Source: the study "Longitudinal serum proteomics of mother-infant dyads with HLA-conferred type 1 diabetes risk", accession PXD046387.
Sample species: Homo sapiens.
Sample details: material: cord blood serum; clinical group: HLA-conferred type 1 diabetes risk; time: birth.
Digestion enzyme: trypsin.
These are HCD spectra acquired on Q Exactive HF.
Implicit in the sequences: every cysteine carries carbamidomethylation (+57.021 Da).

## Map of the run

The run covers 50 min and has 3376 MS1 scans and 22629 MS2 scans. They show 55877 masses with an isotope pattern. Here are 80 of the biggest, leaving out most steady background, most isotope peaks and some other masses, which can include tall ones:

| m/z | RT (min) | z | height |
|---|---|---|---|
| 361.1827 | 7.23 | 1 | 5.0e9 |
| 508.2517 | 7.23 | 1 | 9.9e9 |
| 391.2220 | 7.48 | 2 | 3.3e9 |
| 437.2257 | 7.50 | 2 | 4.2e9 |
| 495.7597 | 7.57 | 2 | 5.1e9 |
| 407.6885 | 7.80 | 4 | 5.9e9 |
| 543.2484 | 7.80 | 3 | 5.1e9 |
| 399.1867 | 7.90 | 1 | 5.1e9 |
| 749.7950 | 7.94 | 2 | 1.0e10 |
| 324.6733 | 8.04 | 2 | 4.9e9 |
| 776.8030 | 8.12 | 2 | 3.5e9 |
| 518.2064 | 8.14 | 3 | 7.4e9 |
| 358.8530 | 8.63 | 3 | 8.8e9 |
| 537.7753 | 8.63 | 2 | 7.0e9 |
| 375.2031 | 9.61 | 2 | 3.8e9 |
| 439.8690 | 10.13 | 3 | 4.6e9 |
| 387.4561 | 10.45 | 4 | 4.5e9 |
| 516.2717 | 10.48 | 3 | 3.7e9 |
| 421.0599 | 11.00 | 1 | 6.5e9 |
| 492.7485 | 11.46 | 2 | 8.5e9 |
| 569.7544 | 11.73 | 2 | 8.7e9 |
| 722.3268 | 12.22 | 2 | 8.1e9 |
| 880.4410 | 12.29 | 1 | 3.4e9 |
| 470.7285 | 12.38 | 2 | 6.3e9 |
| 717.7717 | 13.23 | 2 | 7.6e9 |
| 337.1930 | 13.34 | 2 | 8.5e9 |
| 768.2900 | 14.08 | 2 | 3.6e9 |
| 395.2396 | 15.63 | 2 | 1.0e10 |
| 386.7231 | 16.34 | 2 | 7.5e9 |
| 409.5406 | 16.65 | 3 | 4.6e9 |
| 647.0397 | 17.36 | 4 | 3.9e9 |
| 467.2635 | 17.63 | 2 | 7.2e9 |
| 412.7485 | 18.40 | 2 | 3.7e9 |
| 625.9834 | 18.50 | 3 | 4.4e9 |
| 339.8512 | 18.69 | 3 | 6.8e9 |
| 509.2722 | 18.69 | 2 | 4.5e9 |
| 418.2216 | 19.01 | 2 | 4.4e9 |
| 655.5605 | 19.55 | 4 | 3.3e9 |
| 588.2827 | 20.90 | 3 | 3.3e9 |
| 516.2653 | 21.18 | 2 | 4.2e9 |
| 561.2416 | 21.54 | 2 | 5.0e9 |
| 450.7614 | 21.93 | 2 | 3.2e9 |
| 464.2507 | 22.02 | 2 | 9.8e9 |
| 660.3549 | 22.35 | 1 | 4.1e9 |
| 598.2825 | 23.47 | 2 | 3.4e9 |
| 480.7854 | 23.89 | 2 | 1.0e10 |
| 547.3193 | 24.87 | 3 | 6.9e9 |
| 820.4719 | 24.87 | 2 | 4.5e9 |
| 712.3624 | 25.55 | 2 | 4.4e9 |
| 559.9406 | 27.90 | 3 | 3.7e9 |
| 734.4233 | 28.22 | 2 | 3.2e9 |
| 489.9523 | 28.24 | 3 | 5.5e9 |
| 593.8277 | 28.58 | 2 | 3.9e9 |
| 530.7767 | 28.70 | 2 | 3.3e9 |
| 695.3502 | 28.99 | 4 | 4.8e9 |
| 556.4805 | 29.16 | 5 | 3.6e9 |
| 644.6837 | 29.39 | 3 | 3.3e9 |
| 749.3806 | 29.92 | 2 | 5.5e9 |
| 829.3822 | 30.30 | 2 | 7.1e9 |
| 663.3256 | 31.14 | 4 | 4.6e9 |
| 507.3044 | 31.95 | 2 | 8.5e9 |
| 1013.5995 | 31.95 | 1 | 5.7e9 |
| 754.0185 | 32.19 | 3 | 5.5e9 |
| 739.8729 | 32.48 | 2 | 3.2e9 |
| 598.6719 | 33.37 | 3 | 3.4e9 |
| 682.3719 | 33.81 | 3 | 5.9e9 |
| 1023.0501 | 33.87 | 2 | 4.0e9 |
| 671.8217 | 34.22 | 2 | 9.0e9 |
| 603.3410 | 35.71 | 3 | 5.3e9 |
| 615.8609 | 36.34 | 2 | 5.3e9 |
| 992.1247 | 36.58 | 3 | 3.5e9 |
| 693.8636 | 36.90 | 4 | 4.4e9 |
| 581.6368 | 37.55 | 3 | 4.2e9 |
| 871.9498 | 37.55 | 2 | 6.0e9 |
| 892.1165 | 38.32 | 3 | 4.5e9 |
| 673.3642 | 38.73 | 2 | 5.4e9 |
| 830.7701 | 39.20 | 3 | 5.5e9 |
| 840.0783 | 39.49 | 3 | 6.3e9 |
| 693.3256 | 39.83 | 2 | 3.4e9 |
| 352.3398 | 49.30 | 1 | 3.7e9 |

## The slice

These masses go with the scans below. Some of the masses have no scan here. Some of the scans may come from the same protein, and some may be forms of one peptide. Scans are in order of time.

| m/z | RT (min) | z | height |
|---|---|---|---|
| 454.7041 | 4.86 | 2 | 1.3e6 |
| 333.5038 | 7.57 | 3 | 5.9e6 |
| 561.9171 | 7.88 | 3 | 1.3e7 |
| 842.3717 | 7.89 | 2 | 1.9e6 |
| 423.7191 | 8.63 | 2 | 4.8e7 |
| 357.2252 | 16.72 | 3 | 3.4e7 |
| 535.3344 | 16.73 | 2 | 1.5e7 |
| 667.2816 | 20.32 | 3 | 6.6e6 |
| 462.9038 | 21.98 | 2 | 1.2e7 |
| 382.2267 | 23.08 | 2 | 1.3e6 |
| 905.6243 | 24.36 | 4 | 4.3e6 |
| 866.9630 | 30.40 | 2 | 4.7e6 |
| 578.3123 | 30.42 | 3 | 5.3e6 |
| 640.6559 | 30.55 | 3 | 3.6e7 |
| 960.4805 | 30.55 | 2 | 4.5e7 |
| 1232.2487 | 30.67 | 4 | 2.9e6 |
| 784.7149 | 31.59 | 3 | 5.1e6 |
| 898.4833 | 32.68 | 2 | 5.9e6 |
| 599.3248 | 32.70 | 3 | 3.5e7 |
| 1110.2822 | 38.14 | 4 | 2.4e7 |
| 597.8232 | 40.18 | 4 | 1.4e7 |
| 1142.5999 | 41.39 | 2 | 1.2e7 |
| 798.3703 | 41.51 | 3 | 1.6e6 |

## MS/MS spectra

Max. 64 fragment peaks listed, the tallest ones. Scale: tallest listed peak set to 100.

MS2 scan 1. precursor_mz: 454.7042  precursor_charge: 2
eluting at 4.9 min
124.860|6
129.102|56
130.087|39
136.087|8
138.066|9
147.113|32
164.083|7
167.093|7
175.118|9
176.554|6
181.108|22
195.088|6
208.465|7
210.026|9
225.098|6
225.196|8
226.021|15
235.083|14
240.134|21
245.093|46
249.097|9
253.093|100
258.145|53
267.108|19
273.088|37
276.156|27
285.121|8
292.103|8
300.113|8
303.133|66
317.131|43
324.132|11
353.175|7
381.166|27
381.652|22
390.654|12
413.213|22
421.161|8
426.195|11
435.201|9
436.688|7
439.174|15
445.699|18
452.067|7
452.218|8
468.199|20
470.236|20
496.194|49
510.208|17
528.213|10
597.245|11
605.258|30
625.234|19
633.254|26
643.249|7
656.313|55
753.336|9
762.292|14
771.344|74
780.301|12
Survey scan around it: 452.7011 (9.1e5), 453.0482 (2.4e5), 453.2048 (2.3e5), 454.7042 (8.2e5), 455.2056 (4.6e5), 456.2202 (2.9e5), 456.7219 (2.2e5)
Fragment ions: y1 +K = 147.11, y2 +E = 276.16, y3 +H = 413.21, y4 +G = 470.24, y5 +W = 656.31, y6 +D = 771.34, b2 +HD = 253.09, b3 +W = 439.17, b4 +G = 496.19, b5 +H = 633.25, b5++ = 317.13, b6 +E = 762.29, b6++ = 381.65, y1-H2O = 129.10, y1-NH3 = 130.09, y2-H2O = 258.15, y6-H2O = 753.34, b2-H2O = 235.08, b3-H2O = 421.16, a2 = 225.10, a4 = 468.20, a5 = 605.26, prec-H2O++ = 445.70, int(GH-CO) = 167.09, int(GH) = 195.09, int(HE-H2O) = 249.10, int(HE) = 267.11, int(GHE) = 324.13, int(WGH) = 381.17, int(WGHE) = 510.21
Hits:
  HDWGHEK 99%

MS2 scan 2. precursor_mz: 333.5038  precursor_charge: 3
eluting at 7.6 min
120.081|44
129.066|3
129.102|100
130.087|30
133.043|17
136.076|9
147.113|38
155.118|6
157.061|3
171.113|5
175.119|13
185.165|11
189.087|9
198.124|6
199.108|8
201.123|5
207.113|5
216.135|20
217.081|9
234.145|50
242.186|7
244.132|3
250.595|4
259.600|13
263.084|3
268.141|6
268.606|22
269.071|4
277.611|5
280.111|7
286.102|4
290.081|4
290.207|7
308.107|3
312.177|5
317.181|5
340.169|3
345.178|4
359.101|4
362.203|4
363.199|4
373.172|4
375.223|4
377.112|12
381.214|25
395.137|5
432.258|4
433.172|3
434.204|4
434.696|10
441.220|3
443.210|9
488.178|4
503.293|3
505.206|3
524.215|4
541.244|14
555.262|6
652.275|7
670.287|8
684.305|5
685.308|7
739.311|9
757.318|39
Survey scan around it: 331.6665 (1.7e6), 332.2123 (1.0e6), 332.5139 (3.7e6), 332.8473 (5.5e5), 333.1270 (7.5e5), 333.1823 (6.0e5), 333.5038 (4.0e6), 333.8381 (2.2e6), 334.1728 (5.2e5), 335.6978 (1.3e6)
Fragment ions: y1 +K = 147.11, y2 +S = 234.15, y3 +F = 381.21, y4 +C = 541.24, y5 +E = 670.29, y6 +S = 757.32, y7++ +K = 443.21, b2 +LK = 242.19, y1-H2O = 129.10, y1-NH3 = 130.09, y2-H2O = 216.14, y3-H2O = 363.20, y4-NH3 = 524.22, y5-H2O = 652.28, y6-H2O = 739.31, y7-H2O++ = 434.20, y7-NH3++ = 434.70, int(SE-CO) = 189.09, int(SE) = 217.08, int(CF-CO) = 280.11, int(EC) = 290.08, int(CF) = 308.11, int(KSE) = 345.18, int(SEC-H2O) = 359.10, int(SEC) = 377.11, int(CFS) = 395.14, int(KSEC) = 505.21, imm(F) = 120.08, imm(C(cam)) = 133.04
Hits:
  LKSECFSK 99%

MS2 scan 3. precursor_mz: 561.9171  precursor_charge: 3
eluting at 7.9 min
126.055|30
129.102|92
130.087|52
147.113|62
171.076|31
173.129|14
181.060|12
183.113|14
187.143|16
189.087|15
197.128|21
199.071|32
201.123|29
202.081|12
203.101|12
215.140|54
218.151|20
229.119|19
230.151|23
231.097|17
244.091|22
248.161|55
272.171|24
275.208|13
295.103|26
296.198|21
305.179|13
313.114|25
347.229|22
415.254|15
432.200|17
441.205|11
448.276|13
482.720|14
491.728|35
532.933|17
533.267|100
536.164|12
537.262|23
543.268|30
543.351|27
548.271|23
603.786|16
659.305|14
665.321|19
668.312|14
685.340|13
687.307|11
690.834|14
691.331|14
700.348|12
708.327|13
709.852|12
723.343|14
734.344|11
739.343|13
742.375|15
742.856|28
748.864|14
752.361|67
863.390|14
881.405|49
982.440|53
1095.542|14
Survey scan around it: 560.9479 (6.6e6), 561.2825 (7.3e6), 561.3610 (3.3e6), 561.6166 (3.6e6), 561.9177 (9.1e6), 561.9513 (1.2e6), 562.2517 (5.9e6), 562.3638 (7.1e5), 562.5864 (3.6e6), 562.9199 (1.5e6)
Fragment ions: y1 +K = 147.11, y2 +K = 275.21, y5 +CET = 665.32, y6 +S = 752.36, y7 +E = 881.41, y7++ = 441.21, y8 +T = 982.44, y8++ = 491.73, y9 +L = 1095.54, y9++ = 548.27, y12++ +NEE = 734.34, y1-H2O = 129.10, y1-NH3 = 130.09, y7-H2O = 863.39, y7-H2O++ = 432.20, y8-H2O++ = 482.72, y10-H2O++ = 603.79, y11-H2O++ = 668.31, b2-H2O = 199.07, b3-H2O = 313.11, a2 = 189.09
Hits:
  ESNEELTESCETKK 99%

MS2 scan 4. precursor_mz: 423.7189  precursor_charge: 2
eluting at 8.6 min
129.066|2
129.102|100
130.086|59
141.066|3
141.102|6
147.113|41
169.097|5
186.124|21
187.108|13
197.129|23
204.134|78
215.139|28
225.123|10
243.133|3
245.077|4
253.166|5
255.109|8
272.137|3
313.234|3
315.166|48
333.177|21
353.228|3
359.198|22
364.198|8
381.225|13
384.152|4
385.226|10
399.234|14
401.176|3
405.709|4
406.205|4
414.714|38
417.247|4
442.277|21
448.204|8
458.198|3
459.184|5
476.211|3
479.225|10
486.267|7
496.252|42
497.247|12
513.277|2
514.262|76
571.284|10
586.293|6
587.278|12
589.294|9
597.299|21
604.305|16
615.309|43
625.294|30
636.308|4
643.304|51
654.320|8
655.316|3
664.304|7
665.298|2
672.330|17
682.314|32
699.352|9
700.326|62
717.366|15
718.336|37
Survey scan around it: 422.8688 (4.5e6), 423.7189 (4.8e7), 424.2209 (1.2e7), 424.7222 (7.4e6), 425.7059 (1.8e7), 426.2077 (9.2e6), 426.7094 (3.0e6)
Fragment ions: y1 +K = 147.11, y2 +G = 204.13, y3 +E = 333.18, y6 +GQA = 589.29, b3 +[Carbamyl]-LTG = 315.17, b5 +QA = 514.26, b6 +E = 643.30, b7 +G = 700.33, y1-NH3 = 130.09, y2-H2O = 186.12, y2-NH3 = 187.11, y6-H2O = 571.28, y7-H2O = 672.33, b5-H2O = 496.25, b6-H2O = 625.29, b7-H2O = 682.31, a1 = 129.10, a5 = 486.27, a6 = 615.31, prec-H2O++ = 414.71
Hits:
  [Carbamyl]-LTGQAEGK 65%
  something unlisted 35%

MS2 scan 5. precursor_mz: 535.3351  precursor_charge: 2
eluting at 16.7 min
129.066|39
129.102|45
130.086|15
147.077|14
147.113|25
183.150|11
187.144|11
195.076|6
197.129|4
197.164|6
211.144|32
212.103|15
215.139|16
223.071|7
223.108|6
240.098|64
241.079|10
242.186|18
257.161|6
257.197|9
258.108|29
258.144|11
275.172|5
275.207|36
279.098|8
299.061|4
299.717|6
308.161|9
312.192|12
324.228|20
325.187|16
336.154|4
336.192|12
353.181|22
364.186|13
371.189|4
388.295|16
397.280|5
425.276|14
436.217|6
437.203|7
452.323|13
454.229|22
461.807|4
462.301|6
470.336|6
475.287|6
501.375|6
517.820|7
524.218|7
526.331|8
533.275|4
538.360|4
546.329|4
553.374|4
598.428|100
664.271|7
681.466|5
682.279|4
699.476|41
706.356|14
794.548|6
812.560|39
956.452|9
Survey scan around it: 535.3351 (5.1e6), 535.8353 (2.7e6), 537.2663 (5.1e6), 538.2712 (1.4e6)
Fragment ions: y1 +K = 147.11, y2 +K = 275.21, y3 +I = 388.30, y4 +L = 501.38, y5 +P = 598.43, y5++ = 299.72, y6 +T = 699.48, y7 +L = 812.56, b2 +EQ = 258.11, b3 +L = 371.19, y1-H2O = 129.10, y1-NH3 = 130.09, y2-H2O = 257.20, y6-H2O = 681.47, y7-H2O = 794.55, y8-H2O++ = 461.81, y8-NH3++ = 462.30, b2-H2O = 240.10, b2-NH3 = 241.08, b3-H2O = 353.18, b4-H2O = 454.23, prec-H2O++ = 526.33, int(PL-CO) = 183.15, int(LT-CO) = 187.14, int(LT-H2O) = 197.13, int(PL) = 211.14, int(LT) = 215.14, int(IK) = 242.19, int(LTP) = 312.19, int(PLI) = 324.23, int(LTPL) = 425.28, int(PLIK) = 452.32
Hits:
  EQLTPLIKK 99%

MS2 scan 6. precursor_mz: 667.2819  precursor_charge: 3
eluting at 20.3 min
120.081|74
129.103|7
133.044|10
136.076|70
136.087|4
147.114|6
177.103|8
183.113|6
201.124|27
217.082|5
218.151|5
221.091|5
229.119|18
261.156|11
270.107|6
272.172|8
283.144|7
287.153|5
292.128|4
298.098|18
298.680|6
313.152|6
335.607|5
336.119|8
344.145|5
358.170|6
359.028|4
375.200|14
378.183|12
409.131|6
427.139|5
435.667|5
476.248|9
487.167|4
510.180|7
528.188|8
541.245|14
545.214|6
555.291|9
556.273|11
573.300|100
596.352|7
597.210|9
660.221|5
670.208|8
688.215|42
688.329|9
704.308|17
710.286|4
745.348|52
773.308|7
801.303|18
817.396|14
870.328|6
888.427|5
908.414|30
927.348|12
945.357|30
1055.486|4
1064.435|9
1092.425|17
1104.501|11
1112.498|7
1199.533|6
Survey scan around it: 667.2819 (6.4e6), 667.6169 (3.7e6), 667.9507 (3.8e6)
Fragment ions: y1 +K = 147.11, y3 +GG = 261.16, y4 +N = 375.20, y5 +T = 476.25, y6 +P = 573.30, y6++ = 287.15, y7 +D = 688.33, y8 +G = 745.35, y9 +Y = 908.41, y10 +F = 1055.49, y11 +G = 1112.50, y12 +S = 1199.53, b2 +HC = 298.10, b3 +E = 427.14, b4 +T = 528.19, b5 +C = 688.22, b6 +I = 801.30, b8 +SG = 945.36, b9 +F = 1092.43, y1-H2O = 129.10, y4-NH3 = 358.17, y6-H2O = 555.29, y6-NH3 = 556.27, b3-H2O = 409.13, b4-H2O = 510.18, b5-H2O = 670.21, b5-H2O++ = 335.61, b7-H2O++ = 435.67, a5 = 660.22, a6 = 773.31, a9 = 1064.44, int(IS-H2O) = 183.11, int(IS) = 201.12, int(YG) = 221.09, int(GDP) = 270.11, int(SGF) = 292.13, int(PTN) = 313.15, int(YGD) = 336.12, imm(F) = 120.08, imm(C(cam)) = 133.04, imm(Y) = 136.08
Hits:
  HCETCISGFYGDPTNGGK 99%

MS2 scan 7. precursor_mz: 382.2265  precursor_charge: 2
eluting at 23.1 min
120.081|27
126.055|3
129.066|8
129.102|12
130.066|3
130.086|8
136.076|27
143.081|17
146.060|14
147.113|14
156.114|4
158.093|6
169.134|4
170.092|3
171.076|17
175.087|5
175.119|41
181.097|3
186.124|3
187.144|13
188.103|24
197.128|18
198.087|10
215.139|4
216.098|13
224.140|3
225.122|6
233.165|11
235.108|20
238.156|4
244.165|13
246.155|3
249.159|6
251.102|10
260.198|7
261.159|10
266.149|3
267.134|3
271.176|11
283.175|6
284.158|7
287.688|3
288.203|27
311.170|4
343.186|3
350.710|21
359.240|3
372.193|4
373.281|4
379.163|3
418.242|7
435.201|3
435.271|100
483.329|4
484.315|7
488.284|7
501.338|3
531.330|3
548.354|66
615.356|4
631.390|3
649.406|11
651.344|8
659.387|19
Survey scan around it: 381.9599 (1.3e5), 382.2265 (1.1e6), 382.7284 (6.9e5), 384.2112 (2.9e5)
Fragment ions: y1 +R = 175.12, y2 +L = 288.20, y3 +F = 435.27, y4 +I = 548.35, b3 +ASG = 216.10, y1-NH3 = 158.09, y2-NH3 = 271.18, y3-NH3 = 418.24, y4-NH3 = 531.33, b3-H2O = 198.09, b4-H2O = 311.17, a3 = 188.10, int(IF-CO) = 233.17, int(IF) = 261.16, imm(F) = 120.08
Hits:
  ASGIFLR 75%
  something unlisted 25%

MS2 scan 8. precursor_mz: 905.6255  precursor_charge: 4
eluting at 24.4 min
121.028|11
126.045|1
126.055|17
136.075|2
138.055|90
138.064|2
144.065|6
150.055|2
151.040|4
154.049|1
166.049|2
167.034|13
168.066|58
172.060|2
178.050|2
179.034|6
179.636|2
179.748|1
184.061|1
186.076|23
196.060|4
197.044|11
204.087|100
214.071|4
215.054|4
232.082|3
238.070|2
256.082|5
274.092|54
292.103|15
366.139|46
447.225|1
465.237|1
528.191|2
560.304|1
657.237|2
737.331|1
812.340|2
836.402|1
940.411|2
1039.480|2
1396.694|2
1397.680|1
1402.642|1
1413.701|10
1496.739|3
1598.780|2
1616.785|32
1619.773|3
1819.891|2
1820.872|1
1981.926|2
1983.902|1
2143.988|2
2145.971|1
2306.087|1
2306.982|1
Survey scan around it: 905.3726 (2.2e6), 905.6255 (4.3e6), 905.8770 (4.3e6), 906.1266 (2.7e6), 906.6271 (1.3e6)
Fragment ions: y6 = 737.33, y7 +V = 836.40, b4 = 465.24, b4-H2O = 447.23, b5-H2O = 560.30, ox HexNAc fragment = 138.06, ox HexNAc fragment = 144.07, ox HexNAc-2H2O = 168.07, ox HexNAc-H2O = 186.08, ox HexNAc = 204.09, ox NeuAc-H2O = 274.09, ox NeuAc = 292.10, ox HexHexNAc = 366.14, ox Hex2HexNAc = 528.19, ox HexHexNAcNeuAc = 657.24, Y0 = 1413.70, Y1 = 1616.79, Y2 = 1819.89, Y3 = 1981.93, Y4 = 2143.99, imm(Y) = 136.08
Hits:
  ITYSIVQTN[Glycan:HexNAc4Hex5NeuAc2]CSK with an M+1 precursor 90%

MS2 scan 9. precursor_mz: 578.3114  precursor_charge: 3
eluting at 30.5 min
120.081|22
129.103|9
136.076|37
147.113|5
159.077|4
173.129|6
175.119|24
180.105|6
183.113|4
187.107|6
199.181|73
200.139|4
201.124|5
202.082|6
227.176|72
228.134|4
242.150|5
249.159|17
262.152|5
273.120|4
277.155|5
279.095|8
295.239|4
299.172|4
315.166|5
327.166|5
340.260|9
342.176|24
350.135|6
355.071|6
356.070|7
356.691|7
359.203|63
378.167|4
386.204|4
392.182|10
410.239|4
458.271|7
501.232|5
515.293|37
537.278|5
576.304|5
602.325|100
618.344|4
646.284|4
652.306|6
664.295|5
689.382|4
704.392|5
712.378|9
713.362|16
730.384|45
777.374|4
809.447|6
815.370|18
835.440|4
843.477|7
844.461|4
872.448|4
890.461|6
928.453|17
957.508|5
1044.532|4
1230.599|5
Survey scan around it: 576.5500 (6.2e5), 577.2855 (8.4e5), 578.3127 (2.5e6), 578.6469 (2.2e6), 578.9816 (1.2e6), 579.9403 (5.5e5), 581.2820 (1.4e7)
Fragment ions: y1 +R = 175.12, y2 +S = 262.15, y3 +P = 359.20, y3++ = 180.11, y4 +V = 458.27, y5 +G = 515.29, y6 +S = 602.33, y7 +Q = 730.38, y8 +L = 843.48, y9 +N = 957.51, y10 +S = 1044.53, y12 +S[Formyl]A = 1230.60, b2 +LL = 227.18, b3 +I = 340.26, b5 +YS[Formyl] = 618.34, b6 +A = 689.38, b8 +SN = 890.46, y3-NH3 = 342.18, y7-H2O = 712.38, y7-NH3 = 713.36, y7-H2O++ = 356.69, b8-H2O = 872.45, a2 = 199.18, int(AS) = 159.08, int(NL-CO) = 200.14, int(SN) = 202.08, int(NL) = 228.13, int(LQ) = 242.15, int(IY-CO) = 249.16, int(ASN) = 273.12, int(IY) = 277.16, int(YS[Formyl]) = 279.10, int(SNL) = 315.17, int(YS[Formyl]A) = 350.14, int(ASNL) = 386.20, int(IYS[Formyl]) = 392.18, imm(Y) = 136.08
Hits:
  LLIYS[Formyl]ASNLQSGVPSR 85%
  something unlisted 15%

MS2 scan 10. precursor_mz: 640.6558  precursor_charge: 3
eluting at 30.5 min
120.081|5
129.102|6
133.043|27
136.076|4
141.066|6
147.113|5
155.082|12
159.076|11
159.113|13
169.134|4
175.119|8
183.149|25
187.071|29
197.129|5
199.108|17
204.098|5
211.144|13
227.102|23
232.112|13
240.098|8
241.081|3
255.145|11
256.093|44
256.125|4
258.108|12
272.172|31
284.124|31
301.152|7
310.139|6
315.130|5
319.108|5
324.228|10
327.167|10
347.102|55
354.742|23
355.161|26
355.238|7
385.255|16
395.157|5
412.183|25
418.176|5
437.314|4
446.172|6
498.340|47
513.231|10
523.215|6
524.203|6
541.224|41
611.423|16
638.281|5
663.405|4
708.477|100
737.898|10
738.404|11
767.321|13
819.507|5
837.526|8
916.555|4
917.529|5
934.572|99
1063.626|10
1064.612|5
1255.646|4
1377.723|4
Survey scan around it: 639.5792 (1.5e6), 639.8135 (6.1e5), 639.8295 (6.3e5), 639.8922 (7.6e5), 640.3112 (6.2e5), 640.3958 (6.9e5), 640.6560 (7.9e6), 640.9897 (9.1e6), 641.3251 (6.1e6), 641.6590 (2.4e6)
Fragment ions: y1 +R = 175.12, y2 +P = 272.17, y3 +I = 385.26, y4 +L = 498.34, y5 +I = 611.42, y6 +P = 708.48, y6++ = 354.74, y7 +E = 837.53, y8 +P = 934.57, y13++ = 737.90, b2 +GE = 187.07, b3 +C = 347.10, b4 +V = 446.17, y2-NH3 = 255.15, y7-H2O = 819.51, y8-H2O = 916.56, a2 = 159.08, a3 = 319.11, a4 = 418.18, int(PG) = 155.08, int(VP-CO) = 169.13, int(PI-CO) = 183.15, int(VP) = 197.13, int(EP-CO) = 199.11, int(PI) = 211.14, int(EP) = 227.10, int(EQ-H2O) = 240.10, int(EQ) = 258.11, int(PGE) = 284.12, int(GEQ) = 315.13, int(PIL) = 324.23, int(QEP) = 355.16, int(PGEQ) = 412.18, int(PILI) = 437.31, int(PGEQE) = 541.22, int(PGEQEP) = 638.28, int(PEPILI) = 663.41, imm(C(cam)) = 133.04, y13++ 13C = 738.40
Hits:
  GECVPGEQEPEPILIPR 99%

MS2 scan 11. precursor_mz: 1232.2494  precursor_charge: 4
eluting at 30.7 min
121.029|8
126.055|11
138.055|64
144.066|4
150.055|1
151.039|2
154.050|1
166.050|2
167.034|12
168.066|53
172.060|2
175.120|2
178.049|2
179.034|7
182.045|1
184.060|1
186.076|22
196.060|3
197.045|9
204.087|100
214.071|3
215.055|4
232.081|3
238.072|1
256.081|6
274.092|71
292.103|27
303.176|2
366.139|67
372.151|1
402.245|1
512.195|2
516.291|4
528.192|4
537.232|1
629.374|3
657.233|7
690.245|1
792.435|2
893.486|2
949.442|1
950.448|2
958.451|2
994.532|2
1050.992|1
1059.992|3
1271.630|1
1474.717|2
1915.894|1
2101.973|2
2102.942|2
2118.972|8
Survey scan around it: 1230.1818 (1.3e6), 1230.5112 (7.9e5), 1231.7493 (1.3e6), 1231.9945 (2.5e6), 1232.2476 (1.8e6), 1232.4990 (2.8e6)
Fragment ions: y1 +R = 175.12, y2 +Q = 303.18, y3 +V = 402.25, y4 +N = 516.29, y5 +L = 629.37, y6 +Y = 792.44, y7 +T = 893.49, y8 +T = 994.53, y10 +YN = 1271.63, b3 +QDQ = 372.15, ox HexNAc fragment = 138.06, ox HexNAc fragment = 144.07, ox HexNAc-2H2O = 168.07, ox HexNAc-H2O = 186.08, ox HexNAc = 204.09, ox HexHexNAc = 366.14, ox HexHexNAcFuc = 512.20, ox Hex2HexNAc = 528.19, Y0++ = 958.45, Y1++ = 1059.99, Y0 = 1915.89, Y1 = 2118.97
Hits:
  QDQCIYNTTYLNVQR with an N-glycan of about 3010 Da, composition not settled 90%

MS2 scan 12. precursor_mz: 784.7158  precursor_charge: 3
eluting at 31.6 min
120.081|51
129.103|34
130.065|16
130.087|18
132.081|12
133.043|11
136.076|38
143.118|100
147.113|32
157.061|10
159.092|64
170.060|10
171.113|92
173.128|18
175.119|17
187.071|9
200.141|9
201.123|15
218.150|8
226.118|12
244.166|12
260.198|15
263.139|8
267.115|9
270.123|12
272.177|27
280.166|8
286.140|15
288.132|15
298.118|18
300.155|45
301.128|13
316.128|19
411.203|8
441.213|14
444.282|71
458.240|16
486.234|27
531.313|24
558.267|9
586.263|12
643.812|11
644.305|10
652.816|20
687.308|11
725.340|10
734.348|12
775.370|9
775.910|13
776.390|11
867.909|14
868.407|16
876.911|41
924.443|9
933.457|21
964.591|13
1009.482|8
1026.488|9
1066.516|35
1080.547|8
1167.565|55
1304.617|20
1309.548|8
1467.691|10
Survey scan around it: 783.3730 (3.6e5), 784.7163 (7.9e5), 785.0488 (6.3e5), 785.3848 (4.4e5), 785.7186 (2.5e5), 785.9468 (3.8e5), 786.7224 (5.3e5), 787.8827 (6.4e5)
Fragment ions: y1 +K = 147.11, y6 = 734.35, b2 +VA = 171.11, b3 +N[Deamidated] = 286.14, y1-H2O = 129.10, y1-NH3 = 130.09, a2 = 143.12, int(VEA) = 300.16, imm(C(cam)) = 133.04
Hits:
  VAN[Deamidated]NSISCNRQSGVKVEAQCK with an M+2 precursor 35%
  VANNSISCN[Deamidated]RQSGVKVEAQCK with an M+2 precursor 10%
  something unlisted 55%

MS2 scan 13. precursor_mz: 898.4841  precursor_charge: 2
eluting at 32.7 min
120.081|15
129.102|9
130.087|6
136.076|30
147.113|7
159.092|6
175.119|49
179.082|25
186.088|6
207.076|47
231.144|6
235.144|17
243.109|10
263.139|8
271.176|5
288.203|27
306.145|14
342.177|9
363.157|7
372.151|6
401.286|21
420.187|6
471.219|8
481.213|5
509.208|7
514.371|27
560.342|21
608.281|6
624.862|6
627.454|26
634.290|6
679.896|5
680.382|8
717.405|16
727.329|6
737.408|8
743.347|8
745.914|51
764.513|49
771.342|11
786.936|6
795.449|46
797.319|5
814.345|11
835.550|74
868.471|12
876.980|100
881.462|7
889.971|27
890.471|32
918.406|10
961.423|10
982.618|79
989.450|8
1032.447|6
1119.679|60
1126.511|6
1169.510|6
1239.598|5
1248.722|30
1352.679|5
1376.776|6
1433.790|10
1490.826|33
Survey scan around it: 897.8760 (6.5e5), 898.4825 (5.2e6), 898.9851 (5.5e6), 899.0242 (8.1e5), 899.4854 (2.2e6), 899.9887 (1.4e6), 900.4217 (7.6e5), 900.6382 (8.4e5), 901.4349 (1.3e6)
Fragment ions: y1 +R = 175.12, y2 +L = 288.20, y3 +I = 401.29, y4 +L = 514.37, y5 +L = 627.45, y6 +H = 764.51, y7 +A = 835.55, y8 +F = 982.62, y9 +H = 1119.68, y9++ = 560.34, y10 +E = 1248.72, y10++ = 624.86, y11 +Q = 1376.78, y12 +G = 1433.79, y12++ = 717.41, y13 +G = 1490.83, y13++ = 745.91, y14++ +V = 795.45, b1 +[Carbamyl]-Y = 207.08, b2 +V = 306.15, b4 +GG = 420.19, b7 +QEH = 814.35, b8 +F = 961.42, b8++ = 481.21, b9 +A = 1032.45, b10 +H = 1169.51, y2-NH3 = 271.18, y11-NH3++ = 680.38, y13-NH3++ = 737.41, y14-NH3++ = 786.94, b7-NH3 = 797.32, a1 = 179.08, prec-NH3++ = 889.97, int(GQ) = 186.09, int(GGQ) = 243.11, int(VGGQ) = 342.18, int(GGQE) = 372.15, imm(F) = 120.08, imm(Y) = 136.08, prec-NH3++ 13C = 890.47
Hits:
  [Carbamyl]-YVGGQEHFAHLLILR 90%

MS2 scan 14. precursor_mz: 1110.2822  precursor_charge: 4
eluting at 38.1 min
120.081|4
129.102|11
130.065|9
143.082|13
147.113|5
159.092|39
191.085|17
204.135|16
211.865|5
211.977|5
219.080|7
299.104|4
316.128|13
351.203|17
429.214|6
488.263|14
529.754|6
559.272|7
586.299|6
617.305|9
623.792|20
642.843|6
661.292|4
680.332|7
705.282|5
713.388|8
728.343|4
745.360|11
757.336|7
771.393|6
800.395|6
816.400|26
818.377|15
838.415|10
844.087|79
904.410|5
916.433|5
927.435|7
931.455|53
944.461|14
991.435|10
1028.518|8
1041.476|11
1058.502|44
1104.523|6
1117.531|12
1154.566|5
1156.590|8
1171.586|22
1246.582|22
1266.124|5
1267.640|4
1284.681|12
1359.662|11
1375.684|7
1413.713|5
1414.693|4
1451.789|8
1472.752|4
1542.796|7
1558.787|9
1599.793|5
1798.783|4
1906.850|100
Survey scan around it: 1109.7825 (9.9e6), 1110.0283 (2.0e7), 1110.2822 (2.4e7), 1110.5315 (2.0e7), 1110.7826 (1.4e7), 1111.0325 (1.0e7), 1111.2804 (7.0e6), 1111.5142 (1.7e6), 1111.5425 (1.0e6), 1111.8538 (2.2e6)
Fragment ions: y8 = 1041.48, y9 +L = 1154.57, y13++ = 818.38, y22++ = 1246.58, y38+++ = 1414.69, b35+++ = 1267.64, imm(F) = 120.08
Hits:
  GHSQHLEHLLFYGAEPGAQNASGNTALHICALYNKETCAR with an M+2 precursor 40%
  something unlisted 60%

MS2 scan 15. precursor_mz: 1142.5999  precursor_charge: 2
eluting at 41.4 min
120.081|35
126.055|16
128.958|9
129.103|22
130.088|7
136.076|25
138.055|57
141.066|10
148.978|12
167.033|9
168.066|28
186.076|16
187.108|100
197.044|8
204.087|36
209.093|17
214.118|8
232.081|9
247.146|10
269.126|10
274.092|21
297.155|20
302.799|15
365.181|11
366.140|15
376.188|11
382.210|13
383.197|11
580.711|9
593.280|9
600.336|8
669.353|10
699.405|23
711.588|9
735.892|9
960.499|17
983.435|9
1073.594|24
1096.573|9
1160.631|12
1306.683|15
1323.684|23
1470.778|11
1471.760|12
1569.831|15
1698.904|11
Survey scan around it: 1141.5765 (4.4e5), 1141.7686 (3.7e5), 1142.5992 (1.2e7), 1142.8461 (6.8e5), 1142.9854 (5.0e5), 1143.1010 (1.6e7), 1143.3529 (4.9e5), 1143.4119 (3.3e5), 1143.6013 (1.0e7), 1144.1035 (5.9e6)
Fragment ions: y2 +PA = 187.11, y13 = 1471.76, b6 = 600.34, b7 +V = 699.41, b9 +NF = 960.50, b10 +L = 1073.59, b11 +S = 1160.63, b12 +Y = 1323.68, b13 +F = 1470.78, b13++ = 735.89, b14 +V = 1569.83, b15 +E = 1698.90, y3-H2O = 297.16, b12-NH3 = 1306.68, int(VN) = 214.12, int(FV) = 247.15, int(FVE) = 376.19, imm(F) = 120.08, imm(Y) = 136.08
Hits:
  KAGTELVNFLSYFVELGTQPA 99%

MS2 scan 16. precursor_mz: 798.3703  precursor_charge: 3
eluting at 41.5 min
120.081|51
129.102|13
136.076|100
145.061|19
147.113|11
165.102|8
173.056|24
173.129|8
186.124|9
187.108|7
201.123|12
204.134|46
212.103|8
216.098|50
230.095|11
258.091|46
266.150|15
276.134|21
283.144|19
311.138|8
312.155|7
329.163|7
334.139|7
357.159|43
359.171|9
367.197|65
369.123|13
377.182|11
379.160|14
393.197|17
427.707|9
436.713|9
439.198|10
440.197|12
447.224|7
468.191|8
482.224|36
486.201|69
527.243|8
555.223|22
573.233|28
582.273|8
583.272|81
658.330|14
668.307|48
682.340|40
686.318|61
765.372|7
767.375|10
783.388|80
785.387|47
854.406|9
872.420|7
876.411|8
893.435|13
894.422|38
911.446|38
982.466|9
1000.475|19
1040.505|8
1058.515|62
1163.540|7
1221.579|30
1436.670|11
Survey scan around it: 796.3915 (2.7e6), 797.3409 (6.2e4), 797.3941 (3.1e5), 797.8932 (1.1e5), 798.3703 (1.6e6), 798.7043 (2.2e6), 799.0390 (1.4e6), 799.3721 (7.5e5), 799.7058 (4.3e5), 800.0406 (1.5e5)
Fragment ions: nothing assigned
Hits: no reliable match

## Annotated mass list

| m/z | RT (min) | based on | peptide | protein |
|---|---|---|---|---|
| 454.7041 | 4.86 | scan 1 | HDWGHEK | KNG1 |
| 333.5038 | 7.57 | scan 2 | LKSECFSK | ATRN |
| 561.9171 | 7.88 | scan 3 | ESNEELTESCETKK | KNG1 |
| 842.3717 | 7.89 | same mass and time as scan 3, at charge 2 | ESNEELTESCETKK | KNG1 |
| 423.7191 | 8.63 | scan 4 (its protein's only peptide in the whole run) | [Carbamyl]-LTGQAEGK (uncertain) | SAMD9L, if the peptide is right (rests on one peptide) |
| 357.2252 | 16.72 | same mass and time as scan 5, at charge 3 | EQLTPLIKK | APOA2 |
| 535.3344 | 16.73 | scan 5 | EQLTPLIKK | APOA2 |
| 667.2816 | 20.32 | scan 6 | HCETCISGFYGDPTNGGK | ATRN |
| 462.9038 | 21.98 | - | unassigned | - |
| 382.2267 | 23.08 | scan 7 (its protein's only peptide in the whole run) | ASGIFLR (uncertain) | FBXO10, if the peptide is right (rests on one peptide) |
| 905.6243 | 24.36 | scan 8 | ITYSIVQTN[Glycan:HexNAc4Hex5NeuAc2]CSK with an M+1 precursor | KNG1 |
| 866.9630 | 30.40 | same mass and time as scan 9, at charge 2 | LLIYS[Formyl]ASNLQSGVPSR | IGKV1-37 |
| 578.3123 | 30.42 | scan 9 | LLIYS[Formyl]ASNLQSGVPSR | IGKV1-37 |
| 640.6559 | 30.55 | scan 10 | GECVPGEQEPEPILIPR | AMBP |
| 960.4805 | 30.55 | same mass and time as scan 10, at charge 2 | GECVPGEQEPEPILIPR | AMBP |
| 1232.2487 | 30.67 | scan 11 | QDQCIYNTTYLNVQR plus an N-glycan near 3010 Da; its composition is open | ORM1 |
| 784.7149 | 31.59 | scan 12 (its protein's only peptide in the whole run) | VAN[Deamidated]NSISCNRQSGVKVEAQCK with an M+2 precursor (only a guess) | FBXO10, if the peptide is right (rests on one peptide) |
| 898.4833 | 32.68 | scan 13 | [Carbamyl]-YVGGQEHFAHLLILR | ORM1 |
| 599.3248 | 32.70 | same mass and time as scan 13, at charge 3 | [Carbamyl]-YVGGQEHFAHLLILR | ORM1 |
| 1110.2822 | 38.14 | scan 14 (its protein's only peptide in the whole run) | GHSQHLEHLLFYGAEPGAQNASGNTALHICALYNKETCAR with an M+2 precursor (only a guess) | SHANK1, if the peptide is right (rests on one peptide) |
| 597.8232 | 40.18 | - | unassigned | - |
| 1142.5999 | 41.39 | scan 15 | KAGTELVNFLSYFVELGTQPA | APOA2 |
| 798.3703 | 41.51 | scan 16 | unassigned | - |

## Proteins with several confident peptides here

- Scans 1, 3 and 8: 3 peptides of Kininogen-1 (KNG1, P01042). These scans cover residues 197-208, 331-344 and 429-435 of its 644 residues.
- Scans 2 and 6: 2 peptides of Attractin (ATRN, O75882). These scans cover residues 689-696 and 1088-1105 of its 1429 residues.
- Scans 5 and 15: 2 peptides of Apolipoprotein A-II (APOA2, P02652). These scans cover residues 70-98 of its 100 residues.
- Scans 11 and 13: 2 peptides of Alpha-1-acid glycoprotein 1 (ORM1, P02763). These scans cover residues 87-101 and 109-123 of its 201 residues.